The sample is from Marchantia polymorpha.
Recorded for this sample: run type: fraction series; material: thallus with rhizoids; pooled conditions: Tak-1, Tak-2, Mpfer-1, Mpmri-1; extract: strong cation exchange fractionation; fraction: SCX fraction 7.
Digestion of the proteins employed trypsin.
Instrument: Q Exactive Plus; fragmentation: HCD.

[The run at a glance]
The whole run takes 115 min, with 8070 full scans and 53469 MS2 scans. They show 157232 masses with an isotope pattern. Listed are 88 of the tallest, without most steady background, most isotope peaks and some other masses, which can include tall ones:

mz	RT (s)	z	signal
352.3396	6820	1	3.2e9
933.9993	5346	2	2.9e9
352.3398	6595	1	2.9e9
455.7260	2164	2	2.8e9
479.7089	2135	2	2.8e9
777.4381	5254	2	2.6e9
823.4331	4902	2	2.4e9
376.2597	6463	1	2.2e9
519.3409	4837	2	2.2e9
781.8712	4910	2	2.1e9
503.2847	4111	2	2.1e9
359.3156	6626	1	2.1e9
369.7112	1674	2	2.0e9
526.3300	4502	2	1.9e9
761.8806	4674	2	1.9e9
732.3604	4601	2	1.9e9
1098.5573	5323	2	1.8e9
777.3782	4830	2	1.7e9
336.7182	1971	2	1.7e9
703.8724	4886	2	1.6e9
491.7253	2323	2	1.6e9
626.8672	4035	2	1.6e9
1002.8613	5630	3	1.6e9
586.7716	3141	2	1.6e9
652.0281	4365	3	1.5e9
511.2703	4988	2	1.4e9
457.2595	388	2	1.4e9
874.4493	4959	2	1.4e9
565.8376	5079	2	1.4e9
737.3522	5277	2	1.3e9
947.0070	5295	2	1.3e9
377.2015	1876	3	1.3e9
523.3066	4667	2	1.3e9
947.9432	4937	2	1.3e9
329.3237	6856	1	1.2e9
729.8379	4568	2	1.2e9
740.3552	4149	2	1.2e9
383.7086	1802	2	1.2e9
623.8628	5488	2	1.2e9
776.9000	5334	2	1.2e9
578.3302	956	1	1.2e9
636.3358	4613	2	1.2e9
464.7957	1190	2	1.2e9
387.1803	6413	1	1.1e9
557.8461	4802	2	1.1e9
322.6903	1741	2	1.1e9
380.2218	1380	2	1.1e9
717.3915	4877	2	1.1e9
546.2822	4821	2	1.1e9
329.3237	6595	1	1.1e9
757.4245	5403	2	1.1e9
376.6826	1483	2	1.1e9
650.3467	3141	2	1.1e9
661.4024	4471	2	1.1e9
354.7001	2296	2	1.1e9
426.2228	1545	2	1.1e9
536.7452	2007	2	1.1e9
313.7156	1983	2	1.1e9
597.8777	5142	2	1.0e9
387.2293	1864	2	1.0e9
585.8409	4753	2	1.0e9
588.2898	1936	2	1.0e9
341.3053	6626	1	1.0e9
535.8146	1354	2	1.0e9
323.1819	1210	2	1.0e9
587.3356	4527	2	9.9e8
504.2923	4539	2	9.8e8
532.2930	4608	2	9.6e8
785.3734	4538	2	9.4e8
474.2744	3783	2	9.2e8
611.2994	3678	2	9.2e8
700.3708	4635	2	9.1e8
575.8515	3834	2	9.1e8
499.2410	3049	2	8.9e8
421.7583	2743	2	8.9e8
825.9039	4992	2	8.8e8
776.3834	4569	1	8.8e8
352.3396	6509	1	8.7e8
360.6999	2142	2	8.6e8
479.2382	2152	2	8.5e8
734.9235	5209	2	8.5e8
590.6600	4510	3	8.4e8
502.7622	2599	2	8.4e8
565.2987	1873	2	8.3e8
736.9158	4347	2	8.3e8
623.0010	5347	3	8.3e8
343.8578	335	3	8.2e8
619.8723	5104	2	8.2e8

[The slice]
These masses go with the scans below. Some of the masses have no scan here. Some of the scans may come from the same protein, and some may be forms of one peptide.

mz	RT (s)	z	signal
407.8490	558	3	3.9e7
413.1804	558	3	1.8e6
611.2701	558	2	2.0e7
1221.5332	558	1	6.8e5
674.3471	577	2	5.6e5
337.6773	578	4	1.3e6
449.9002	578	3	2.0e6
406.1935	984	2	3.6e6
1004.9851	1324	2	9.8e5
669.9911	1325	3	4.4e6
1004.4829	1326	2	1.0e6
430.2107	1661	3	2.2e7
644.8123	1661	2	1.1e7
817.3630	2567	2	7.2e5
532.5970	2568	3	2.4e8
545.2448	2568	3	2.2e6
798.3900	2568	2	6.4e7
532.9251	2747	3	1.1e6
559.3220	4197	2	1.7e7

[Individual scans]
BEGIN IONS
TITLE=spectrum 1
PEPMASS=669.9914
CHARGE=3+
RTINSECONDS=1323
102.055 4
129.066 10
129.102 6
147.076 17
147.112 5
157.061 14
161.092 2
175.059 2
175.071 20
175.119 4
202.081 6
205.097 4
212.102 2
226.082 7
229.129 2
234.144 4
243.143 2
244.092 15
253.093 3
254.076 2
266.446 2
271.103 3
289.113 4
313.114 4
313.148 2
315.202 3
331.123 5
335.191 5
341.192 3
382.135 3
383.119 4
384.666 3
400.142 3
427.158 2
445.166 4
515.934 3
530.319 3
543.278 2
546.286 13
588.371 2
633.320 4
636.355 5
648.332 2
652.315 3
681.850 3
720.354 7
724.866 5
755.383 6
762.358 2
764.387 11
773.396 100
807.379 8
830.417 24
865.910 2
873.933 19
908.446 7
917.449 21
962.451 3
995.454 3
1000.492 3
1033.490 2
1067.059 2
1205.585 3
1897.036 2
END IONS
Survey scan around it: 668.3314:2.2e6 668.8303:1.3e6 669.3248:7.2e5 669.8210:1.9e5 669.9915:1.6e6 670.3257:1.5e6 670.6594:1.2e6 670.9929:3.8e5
Fragment ions: {"y(15)²⁺": 773.396, "y(16)²⁺": 830.417, "y(18)²⁺": 917.449, "b(2)": 175.071, "y(17)²⁺": 873.933, "a(2)": 147.076, "b(3)-H2O": 244.092, "b(2)-H2O": 157.061, "y(5)": 546.286, "y(15)-H2O²⁺": 764.387, "y(8)": 807.379, "y(7)": 720.354, "y(1)-H2O": 129.102, "int SN": 202.081, "y(1)": 147.112, "y(14)²⁺": 724.866, "b(4)-H2O": 331.123, "y(3)": 335.191, "y(2)": 234.144, "y(6)": 633.320, "b(5)-H2O": 445.166, "int SSN": 289.113, "int SSN-H2O": 271.103, "y(10)": 995.454, "int PSR": 341.192, "int PNT": 313.148, "int NP": 212.102}
Suggested sequence: SSSSNPSRPLSTSSSPNTSK
Reliability: 0.99
Lower-ranked matches: none
Protein: RNA-binding S4 domain-containing protein (AXG93_522s1040, A0A176VVI9)

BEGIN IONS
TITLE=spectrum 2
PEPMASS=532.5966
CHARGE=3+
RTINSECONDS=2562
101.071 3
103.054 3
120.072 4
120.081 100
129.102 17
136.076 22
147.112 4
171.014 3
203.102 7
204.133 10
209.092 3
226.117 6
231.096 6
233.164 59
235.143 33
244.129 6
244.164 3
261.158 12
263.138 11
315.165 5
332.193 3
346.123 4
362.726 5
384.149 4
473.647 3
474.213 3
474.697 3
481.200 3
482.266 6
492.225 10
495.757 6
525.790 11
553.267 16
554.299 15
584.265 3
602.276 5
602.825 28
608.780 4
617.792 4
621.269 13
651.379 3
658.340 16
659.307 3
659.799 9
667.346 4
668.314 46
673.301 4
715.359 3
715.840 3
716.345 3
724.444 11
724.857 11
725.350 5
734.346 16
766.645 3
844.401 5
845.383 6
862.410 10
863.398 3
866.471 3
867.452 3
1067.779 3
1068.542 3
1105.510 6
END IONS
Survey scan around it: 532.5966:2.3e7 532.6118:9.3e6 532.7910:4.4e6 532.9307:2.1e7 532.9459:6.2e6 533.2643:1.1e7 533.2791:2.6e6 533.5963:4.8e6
Fragment ions: {"imm(F)": 120.081, "a(2)": 233.164, "y(11)²⁺": 668.314, "y(1)-H2O": 129.102, "y(9)²⁺": 553.267, "y(6)": 734.346, "y(5)": 621.269, "b(2)": 261.158, "y(12)²⁺": 724.857, "y(4)": 492.225, "y(7)": 862.410, "y(2)": 204.133, "y(11)-NH3²⁺": 659.799, "int TE-CO": 203.102, "int DK": 244.129, "y(8)²⁺": 495.757, "y(9)": 1105.510, "y(7)-NH3": 845.383, "int TE": 231.096, "y(3)-NH3": 315.165, "y(7)-H2O": 844.401, "b(12)²⁺": 725.350, "y(10)²⁺": 617.792, "int TED": 346.123, "y(1)": 147.112, "y(10)-H2O²⁺": 608.780, "y(3)": 332.193, "y(11)-H2O²⁺": 659.307, "y(12)-H2O²⁺": 715.840, "y(6)-H2O": 716.345, "imm(Q)": 101.071, "y(4)-H2O": 474.213}
Suggested sequence: FLTEDKQLEC(cam)QGK
Reliability: 0.99
Lower-ranked matches: none
Protein: Photosystem I reaction center subunit N, chloroplastic (AXG93_2779s1190, A0A176W4N1)

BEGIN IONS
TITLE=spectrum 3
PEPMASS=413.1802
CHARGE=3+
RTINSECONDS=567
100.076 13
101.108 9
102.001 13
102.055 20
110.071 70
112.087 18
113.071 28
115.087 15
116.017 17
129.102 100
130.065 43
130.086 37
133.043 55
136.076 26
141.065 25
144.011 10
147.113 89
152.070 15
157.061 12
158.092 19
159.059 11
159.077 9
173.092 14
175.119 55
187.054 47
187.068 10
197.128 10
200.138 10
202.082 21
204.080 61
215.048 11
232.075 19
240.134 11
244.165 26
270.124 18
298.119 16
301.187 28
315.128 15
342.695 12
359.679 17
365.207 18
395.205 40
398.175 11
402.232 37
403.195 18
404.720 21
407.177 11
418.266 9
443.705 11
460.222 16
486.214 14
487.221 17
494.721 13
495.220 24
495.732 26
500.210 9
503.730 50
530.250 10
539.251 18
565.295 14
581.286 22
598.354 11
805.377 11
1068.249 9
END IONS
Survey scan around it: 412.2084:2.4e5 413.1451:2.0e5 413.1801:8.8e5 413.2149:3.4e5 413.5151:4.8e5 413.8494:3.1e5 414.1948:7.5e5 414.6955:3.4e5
Fragment ions: {"y(1)-H2O": 129.102, "y(1)": 147.113, "imm(H)": 110.071, "a(2)": 204.080, "a(1)": 133.043, "y(9)²⁺": 503.730, "y(1)-NH3": 130.086, "y(4)": 402.232, "y(3)": 301.187, "imm(Y)": 136.076, "y(2)": 244.165, "int AS-H2O": 141.065, "y(9)-NH3²⁺": 495.220, "int SN": 202.082, "b(2)": 232.075, "y(10)²⁺": 539.251, "y(7)²⁺": 403.195, "y(6)²⁺": 359.679, "y(5)": 565.295, "precursor-H2O³⁺": 407.177, "y(7)": 805.377, "y(10)-H2O²⁺": 530.250, "int AS": 159.077, "imm(K)": 101.108}
Suggested sequence: C(cam)ASNSH(ox)YTGPK
Reliability: 0.75
Lower-ranked matches: none
Protein: Photosystem I reaction center subunit N, chloroplastic (AXG93_2779s1190, A0A176W4N1), if the peptide is right

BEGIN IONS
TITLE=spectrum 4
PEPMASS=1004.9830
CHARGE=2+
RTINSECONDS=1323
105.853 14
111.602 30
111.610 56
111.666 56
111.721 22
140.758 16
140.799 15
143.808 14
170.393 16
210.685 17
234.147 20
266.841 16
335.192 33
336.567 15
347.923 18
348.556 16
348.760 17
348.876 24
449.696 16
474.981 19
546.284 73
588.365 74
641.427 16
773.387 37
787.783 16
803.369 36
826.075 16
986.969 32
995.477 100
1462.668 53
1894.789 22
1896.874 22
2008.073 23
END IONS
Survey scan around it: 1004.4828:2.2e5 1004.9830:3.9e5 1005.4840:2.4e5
Fragment ions: {"y(10)": 995.477, "y(5)": 546.284, "b(15)": 1462.668, "y(15)²⁺": 773.387, "b(8)": 803.369, "y(3)": 335.192, "y(2)": 234.147}
Suggested sequence: SSSSNPSRPLSTSSSPNTSK picked at isotope +1
Reliability: 0.90
Lower-ranked matches: none
Protein: RNA-binding S4 domain-containing protein (AXG93_522s1040, A0A176VVI9)

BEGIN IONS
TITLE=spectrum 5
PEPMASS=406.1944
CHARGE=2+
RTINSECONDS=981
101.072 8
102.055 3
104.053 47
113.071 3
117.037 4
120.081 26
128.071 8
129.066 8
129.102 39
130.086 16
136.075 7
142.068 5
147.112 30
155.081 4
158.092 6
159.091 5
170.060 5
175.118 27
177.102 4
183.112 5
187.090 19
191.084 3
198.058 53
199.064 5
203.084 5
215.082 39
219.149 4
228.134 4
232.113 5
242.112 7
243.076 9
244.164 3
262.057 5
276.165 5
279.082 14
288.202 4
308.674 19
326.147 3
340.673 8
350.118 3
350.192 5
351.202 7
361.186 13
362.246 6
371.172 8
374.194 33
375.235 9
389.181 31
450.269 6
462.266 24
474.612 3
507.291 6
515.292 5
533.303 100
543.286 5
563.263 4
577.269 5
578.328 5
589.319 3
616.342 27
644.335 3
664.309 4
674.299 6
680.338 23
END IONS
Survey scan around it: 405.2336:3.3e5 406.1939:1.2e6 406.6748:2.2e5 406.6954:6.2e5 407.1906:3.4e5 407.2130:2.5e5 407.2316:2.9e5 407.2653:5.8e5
Fragment ions: {"y(5)": 533.303, "imm(M)": 104.053, "b(2)-CH4SO": 215.082, "precursor-CH4SO²⁺": 374.194, "y(1)": 175.118, "y(6)-CH4SO": 616.342, "y(4)": 462.266, "y(6)": 680.338, "y(6)-CH4SO²⁺": 308.674, "b(2)": 279.082, "y(3)": 375.235, "y(6)²⁺": 340.673, "y(1)-NH3": 158.092, "y(5)-H2O": 515.292, "y(2)": 288.202, "b(3)": 350.118}
Suggested sequence: MM(ox)ASSIR
Reliability: 0.99
Lower-ranked matches: none
Protein: Uricase (AXG93_1842s1110, A0A176WE49)

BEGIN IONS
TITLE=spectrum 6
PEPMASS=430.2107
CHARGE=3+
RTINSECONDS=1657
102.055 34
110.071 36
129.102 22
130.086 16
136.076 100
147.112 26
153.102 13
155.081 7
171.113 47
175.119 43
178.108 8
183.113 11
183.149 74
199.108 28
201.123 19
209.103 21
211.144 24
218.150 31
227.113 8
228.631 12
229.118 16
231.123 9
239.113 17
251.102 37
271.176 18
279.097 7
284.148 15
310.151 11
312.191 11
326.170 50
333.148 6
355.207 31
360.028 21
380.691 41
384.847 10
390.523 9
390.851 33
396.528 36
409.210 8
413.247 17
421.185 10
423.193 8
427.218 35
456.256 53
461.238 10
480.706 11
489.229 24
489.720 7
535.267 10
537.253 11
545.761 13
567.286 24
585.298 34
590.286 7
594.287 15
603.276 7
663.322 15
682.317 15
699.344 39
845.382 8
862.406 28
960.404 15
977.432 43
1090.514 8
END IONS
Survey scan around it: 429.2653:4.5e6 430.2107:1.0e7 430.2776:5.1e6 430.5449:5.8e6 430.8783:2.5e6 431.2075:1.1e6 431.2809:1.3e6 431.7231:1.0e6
Fragment ions: {"imm(Y)": 136.076, "int PL-CO": 183.149, "y(4)": 456.256, "int PLD": 326.170, "a(2)": 171.113, "y(8)": 977.432, "y(6)": 699.344, "int DY-CO": 251.102, "y(10)³⁺": 396.528, "imm(H)": 110.071, "b(4)": 427.218, "imm(E)": 102.055, "y(5)": 585.298, "y(3)": 355.207, "y(2)": 218.150, "y(7)": 862.406, "b(2)": 199.108, "y(1)": 147.112, "int PL": 211.144, "y(5)-H2O": 567.286, "y(1)-H2O": 129.102, "int HA": 209.103, "y(2)-NH3": 201.123, "int TH": 239.113, "y(1)-NH3": 130.086, "int LD": 229.118, "y(5)-H2O²⁺": 284.148, "y(10)²⁺": 594.287, "y(6)-NH3": 682.317, "y(8)-NH3": 960.404, "y(9)²⁺": 545.761, "y(4)²⁺": 228.631, "y(8)-NH3²⁺": 480.706, "b(3)": 312.191, "y(9)-NH3²⁺": 537.253, "int THA": 310.151, "y(9)": 1090.514, "y(7)-NH3²⁺": 423.193, "y(3)²⁺": 178.108, "y(7)-NH3": 845.382, "b(4)-H2O": 409.210, "int DY": 279.097, "int PLDYN": 603.276, "b(5)": 590.286}
Suggested sequence: TPLDYNETHAK
Reliability: 0.99
Lower-ranked matches: none
Protein: Uricase (AXG93_1842s1110, A0A176WE49)

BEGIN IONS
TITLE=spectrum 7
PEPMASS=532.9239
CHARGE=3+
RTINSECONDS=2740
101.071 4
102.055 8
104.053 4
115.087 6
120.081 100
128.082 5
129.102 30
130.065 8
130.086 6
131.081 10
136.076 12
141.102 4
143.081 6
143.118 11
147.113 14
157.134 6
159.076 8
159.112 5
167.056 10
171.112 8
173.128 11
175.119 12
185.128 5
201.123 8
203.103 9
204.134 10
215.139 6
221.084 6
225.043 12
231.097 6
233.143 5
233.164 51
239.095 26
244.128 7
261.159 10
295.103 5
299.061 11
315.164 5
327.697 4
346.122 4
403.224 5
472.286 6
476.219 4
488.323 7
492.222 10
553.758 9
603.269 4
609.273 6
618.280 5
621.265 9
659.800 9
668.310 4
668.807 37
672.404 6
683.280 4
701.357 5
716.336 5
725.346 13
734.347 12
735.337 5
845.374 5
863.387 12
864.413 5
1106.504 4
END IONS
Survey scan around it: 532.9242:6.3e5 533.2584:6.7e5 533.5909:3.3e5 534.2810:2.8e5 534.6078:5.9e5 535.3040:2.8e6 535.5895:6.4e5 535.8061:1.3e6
Compared with scan 2, this peptide measures about 0.98 Da heavier. Shared peaks include scan 2's b(2), y(1), y(2), y(4), y(5) and y(6). Moved by the same mass, divided by the ion's charge: scan 2's y(7) to 863.387, y(9) to 1106.504, y(9)²⁺ to 553.758, y(10)²⁺ to 618.280, y(11)²⁺ to 668.807.
Fragment ions: {"imm(F)": 120.081, "a(2)": 233.164, "y(11)²⁺": 668.807, "y(1)-H2O": 129.102, "y(1)": 147.113, "y(12)²⁺": 725.346, "y(6)": 734.347, "y(7)": 863.387, "y(2)": 204.134, "y(4)": 492.222, "b(2)": 261.159, "int TE-CO": 203.103, "y(5)": 621.265, "y(9)²⁺": 553.758, "y(11)-H2O²⁺": 659.800, "imm(E)": 102.055, "int DK": 244.128, "y(1)-NH3": 130.086, "y(10)-H2O²⁺": 609.273, "int LT": 215.139, "int TE": 231.097, "y(6)-H2O": 716.336, "y(7)-H2O": 845.374, "y(3)-NH3": 315.164, "y(10)²⁺": 618.280, "imm(Q)": 101.071, "y(9)": 1106.504, "int TED": 346.122}
Suggested sequence: FLTEDKQ(deam)LEC(cam)QGK
Reliability: 0.99
Lower-ranked matches: none
Protein: Photosystem I reaction center subunit N, chloroplastic (AXG93_2779s1190, A0A176W4N1)

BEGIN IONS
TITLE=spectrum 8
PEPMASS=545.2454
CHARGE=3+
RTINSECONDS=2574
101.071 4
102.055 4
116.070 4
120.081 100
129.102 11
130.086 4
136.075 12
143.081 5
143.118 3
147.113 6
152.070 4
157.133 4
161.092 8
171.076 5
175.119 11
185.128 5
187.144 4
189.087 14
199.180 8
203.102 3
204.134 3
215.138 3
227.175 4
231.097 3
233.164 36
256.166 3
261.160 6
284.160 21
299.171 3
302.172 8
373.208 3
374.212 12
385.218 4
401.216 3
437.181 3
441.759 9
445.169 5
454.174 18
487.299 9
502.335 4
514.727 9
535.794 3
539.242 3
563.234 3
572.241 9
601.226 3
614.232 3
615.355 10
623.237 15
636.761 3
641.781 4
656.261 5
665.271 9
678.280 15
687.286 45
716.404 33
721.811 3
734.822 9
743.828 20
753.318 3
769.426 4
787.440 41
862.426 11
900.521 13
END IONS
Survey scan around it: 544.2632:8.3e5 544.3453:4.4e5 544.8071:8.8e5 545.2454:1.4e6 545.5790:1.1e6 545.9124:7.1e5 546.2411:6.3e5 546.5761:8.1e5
Against scan 2, the neutral mass is about 37.95 Da heavier. The peaks in common include scan 2's b(2), y(1) and y(2). Moved by the same mass, divided by the ion's charge: that scan's y(8)²⁺ to 514.727, y(9)²⁺ to 572.241, y(10)²⁺ to 636.761, y(11)²⁺ to 687.286, y(12)²⁺ to 743.828.
Fragment ions: {"imm(F)": 120.081, "y(11)²⁺": 687.286, "a(2)": 233.164, "y(12)²⁺": 743.828, "y(11)-H2O²⁺": 678.280, "y(1)-H2O": 129.102, "b(7)": 862.426, "y(12)-H2O²⁺": 734.822, "y(9)²⁺": 572.241, "y(8)²⁺": 514.727, "b(2)": 261.160, "y(1)": 147.113, "imm(Q)": 101.071, "y(1)-NH3": 130.086, "imm(E)": 102.055, "int LT-CO": 187.144, "precursor-H2O³⁺": 539.242, "int TE": 231.097, "int LT": 215.138, "y(2)": 204.134, "b(9)-NH3²⁺": 563.234, "y(10)²⁺": 636.761, "int TE-CO": 203.102}
Suggested sequence: FLTEDKQLEC(cam)QGK and a calcium ion in place of two protons (+37.947 Da), position not fixed by the fragments
Reliability: 0.90
Lower-ranked matches: none
Protein: Photosystem I reaction center subunit N, chloroplastic (AXG93_2779s1190, A0A176W4N1)

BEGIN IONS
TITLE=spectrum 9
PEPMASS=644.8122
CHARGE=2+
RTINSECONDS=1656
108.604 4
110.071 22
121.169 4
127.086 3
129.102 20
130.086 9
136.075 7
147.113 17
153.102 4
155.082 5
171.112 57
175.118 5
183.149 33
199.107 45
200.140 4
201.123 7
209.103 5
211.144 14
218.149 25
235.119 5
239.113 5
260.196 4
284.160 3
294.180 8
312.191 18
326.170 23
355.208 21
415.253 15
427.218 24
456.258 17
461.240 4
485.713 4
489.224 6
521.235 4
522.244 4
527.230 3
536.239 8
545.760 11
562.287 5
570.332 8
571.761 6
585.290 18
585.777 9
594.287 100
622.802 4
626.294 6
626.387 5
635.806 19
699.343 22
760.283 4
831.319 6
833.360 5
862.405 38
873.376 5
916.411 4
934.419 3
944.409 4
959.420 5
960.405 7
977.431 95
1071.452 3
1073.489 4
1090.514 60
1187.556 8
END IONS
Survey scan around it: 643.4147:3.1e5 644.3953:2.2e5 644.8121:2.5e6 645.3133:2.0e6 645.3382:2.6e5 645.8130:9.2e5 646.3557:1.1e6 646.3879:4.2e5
The same neutral mass as scan 6, at another charge and at about the same time. Shared peaks include scan 6's y(4), y(5), y(6), y(7), y(8), y(9), y(9)²⁺ and y(10)²⁺.
Fragment ions: {"y(10)²⁺": 594.287, "y(8)": 977.431, "y(9)": 1090.514, "a(2)": 171.112, "b(2)": 199.107, "y(7)": 862.405, "int PL-CO": 183.149, "y(2)": 218.149, "b(4)": 427.218, "int PLD": 326.170, "imm(H)": 110.071, "y(6)": 699.343, "y(3)": 355.208, "y(1)-H2O": 129.102, "precursor-H2O²⁺": 635.806, "b(3)": 312.191, "y(5)": 585.290, "y(4)": 456.258, "y(1)": 147.113, "int PL": 211.144, "y(9)²⁺": 545.760, "y(10)-NH3²⁺": 585.777, "y(1)-NH3": 130.086, "y(10)": 1187.556, "b(9)²⁺": 536.239, "b(3)-H2O": 294.180, "imm(Y)": 136.075, "y(2)-NH3": 201.123, "y(8)-NH3": 960.405, "y(8)²⁺": 489.224, "b(10)²⁺": 571.761, "y(8)-H2O": 959.420, "int HA": 209.103, "int TH": 239.113, "b(7)": 833.360, "b(8)-H2O": 916.411, "y(9)-NH3": 1073.489, "y(2)-H2O": 200.140, "b(8)": 934.419, "b(9)-H2O²⁺": 527.230}
Suggested sequence: TPLDYNETHAK
Reliability: 0.99
Lower-ranked matches: none
Protein: Uricase (AXG93_1842s1110, A0A176WE49)

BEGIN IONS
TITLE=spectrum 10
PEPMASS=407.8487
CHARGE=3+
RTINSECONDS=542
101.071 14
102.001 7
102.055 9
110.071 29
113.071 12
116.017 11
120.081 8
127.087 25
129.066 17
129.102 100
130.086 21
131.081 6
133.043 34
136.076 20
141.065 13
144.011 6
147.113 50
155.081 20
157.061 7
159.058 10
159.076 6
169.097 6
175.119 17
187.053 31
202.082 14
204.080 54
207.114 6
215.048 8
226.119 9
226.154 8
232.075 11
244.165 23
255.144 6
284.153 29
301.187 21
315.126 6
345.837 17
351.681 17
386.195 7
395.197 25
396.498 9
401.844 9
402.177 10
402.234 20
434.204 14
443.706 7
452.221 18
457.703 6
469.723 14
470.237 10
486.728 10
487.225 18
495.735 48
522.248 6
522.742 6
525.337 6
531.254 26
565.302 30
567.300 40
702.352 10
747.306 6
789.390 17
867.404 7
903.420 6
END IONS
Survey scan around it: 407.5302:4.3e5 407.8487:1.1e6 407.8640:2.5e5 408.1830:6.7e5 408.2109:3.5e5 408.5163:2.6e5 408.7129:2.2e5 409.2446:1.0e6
Fragment ions: {"y(1)-H2O": 129.102, "a(2)": 204.080, "y(1)": 147.113, "y(9)²⁺": 495.735, "a(1)": 133.043, "y(5)": 565.302, "imm(H)": 110.071, "y(10)²⁺": 531.254, "int GP-CO": 127.087, "y(7)²⁺": 395.197, "y(2)": 244.165, "y(1)-NH3": 130.086, "y(3)": 301.187, "int GP": 155.081, "y(4)": 402.234, "imm(Y)": 136.076, "y(9)-NH3²⁺": 487.225, "y(8)²⁺": 452.221, "y(6)²⁺": 351.681, "y(7)": 789.390, "int SN": 202.082, "int AS-H2O": 141.065, "b(2)": 232.075, "y(6)": 702.352, "y(9)-H2O²⁺": 486.728, "precursor-NH3³⁺": 402.177, "precursor-H2O³⁺": 401.844, "y(2)-H2O": 226.154, "y(7)-H2O²⁺": 386.195, "y(8)-NH3²⁺": 443.706, "y(10)-H2O²⁺": 522.248, "int AS": 159.076, "y(10)-NH3²⁺": 522.742, "int AS-CO": 131.081}
Suggested sequence: C(cam)ASNSHYTGPK
Reliability: 0.99
Lower-ranked matches: none
Protein: Photosystem I reaction center subunit N, chloroplastic (AXG93_2779s1190, A0A176W4N1)

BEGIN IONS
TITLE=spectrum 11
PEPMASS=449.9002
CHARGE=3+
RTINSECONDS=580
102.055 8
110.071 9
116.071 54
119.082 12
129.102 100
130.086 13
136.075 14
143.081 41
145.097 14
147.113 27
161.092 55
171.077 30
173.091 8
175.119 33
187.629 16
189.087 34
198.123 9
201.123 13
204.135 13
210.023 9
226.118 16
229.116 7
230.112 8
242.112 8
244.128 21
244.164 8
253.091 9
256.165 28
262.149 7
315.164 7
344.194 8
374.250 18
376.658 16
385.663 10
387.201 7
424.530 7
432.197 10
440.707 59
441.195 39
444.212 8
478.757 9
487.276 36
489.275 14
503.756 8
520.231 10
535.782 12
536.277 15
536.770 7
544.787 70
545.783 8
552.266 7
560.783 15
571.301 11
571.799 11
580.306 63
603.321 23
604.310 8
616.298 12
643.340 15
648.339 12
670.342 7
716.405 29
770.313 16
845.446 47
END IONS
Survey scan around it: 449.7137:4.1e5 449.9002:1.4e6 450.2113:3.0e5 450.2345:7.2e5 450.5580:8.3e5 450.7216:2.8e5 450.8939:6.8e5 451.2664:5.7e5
Fragment ions: {"y(9)²⁺": 544.787, "y(10)²⁺": 580.306, "a(2)": 161.092, "y(7)": 845.446, "y(8)²⁺": 487.276, "b(2)": 189.087, "y(1)": 175.119, "b(2)-H2O": 171.077, "y(6)": 716.405, "y(5)": 603.321, "int N(deam)K": 244.128, "y(3)": 374.250, "y(3)²⁺": 187.629, "y(9)-NH3²⁺": 536.277, "int TA-CO": 145.097, "y(4)": 489.275, "y(9)-H2O²⁺": 535.782, "y(10)-H2O²⁺ isotope": 571.799, "y(10)-H2O²⁺": 571.301, "y(8)-NH3²⁺": 478.757, "int TA": 173.091, "imm(E)": 102.055, "b(3)-H2O": 242.112, "int AN(deam)K": 315.164}
Suggested sequence: STAN(deam)KELNDAKR
Reliability: 0.99
Lower-ranked matches: none
Protein: Photosystem I reaction center subunit N, chloroplastic (AXG93_2779s1190, A0A176W4N1)

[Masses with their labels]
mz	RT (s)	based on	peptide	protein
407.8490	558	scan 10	C(cam)ASNSHYTGPK	Photosystem I reaction center subunit N, chloroplastic (A0A176W4N1)
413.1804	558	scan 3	C(cam)ASNSH(ox)YTGPK (uncertain)	Photosystem I reaction center subunit N, chloroplastic (A0A176W4N1), if the peptide is right
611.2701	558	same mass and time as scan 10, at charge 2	C(cam)ASNSHYTGPK	Photosystem I reaction center subunit N, chloroplastic (A0A176W4N1)
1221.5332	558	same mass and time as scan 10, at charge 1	C(cam)ASNSHYTGPK	Photosystem I reaction center subunit N, chloroplastic (A0A176W4N1)
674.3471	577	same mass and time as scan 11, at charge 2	STAN(deam)KELNDAKR	Photosystem I reaction center subunit N, chloroplastic (A0A176W4N1)
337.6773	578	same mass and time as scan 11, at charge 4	STAN(deam)KELNDAKR	Photosystem I reaction center subunit N, chloroplastic (A0A176W4N1)
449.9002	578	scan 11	STAN(deam)KELNDAKR	Photosystem I reaction center subunit N, chloroplastic (A0A176W4N1)
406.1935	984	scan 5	MM(ox)ASSIR	Uricase (A0A176WE49)
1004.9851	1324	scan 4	SSSSNPSRPLSTSSSPNTSK picked at isotope +1	RNA-binding S4 domain-containing protein (A0A176VVI9)
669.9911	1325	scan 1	SSSSNPSRPLSTSSSPNTSK	RNA-binding S4 domain-containing protein (A0A176VVI9)
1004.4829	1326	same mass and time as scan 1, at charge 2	SSSSNPSRPLSTSSSPNTSK	RNA-binding S4 domain-containing protein (A0A176VVI9)
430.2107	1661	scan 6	TPLDYNETHAK	Uricase (A0A176WE49)
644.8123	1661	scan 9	TPLDYNETHAK	Uricase (A0A176WE49)
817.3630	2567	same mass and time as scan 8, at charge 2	FLTEDKQLEC(cam)QGK + a calcium ion in place of two protons (+37.947 Da) (site open)	Photosystem I reaction center subunit N, chloroplastic (A0A176W4N1)
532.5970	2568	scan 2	FLTEDKQLEC(cam)QGK	Photosystem I reaction center subunit N, chloroplastic (A0A176W4N1)
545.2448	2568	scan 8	FLTEDKQLEC(cam)QGK with a calcium ion in place of two protons (+37.947 Da) (unlocalised)	Photosystem I reaction center subunit N, chloroplastic (A0A176W4N1)
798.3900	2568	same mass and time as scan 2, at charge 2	FLTEDKQLEC(cam)QGK	Photosystem I reaction center subunit N, chloroplastic (A0A176W4N1)
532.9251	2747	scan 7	FLTEDKQ(deam)LEC(cam)QGK	Photosystem I reaction center subunit N, chloroplastic (A0A176W4N1)
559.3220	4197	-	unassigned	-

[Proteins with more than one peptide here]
- Scans 2, 7, 8, 10 and 11: 3 peptides of Photosystem I reaction center subunit N, chloroplastic (AXG93_2779s1190, A0A176W4N1). These scans cover residues 88-99, 138-150 and 155-165 of its 165 residues. Scan 3 may belong here too.
- Scans 5, 6 and 9: 2 peptides of Uricase (AXG93_1842s1110, A0A176WE49). These scans cover residues 183-189 and 197-207 of its 300 residues.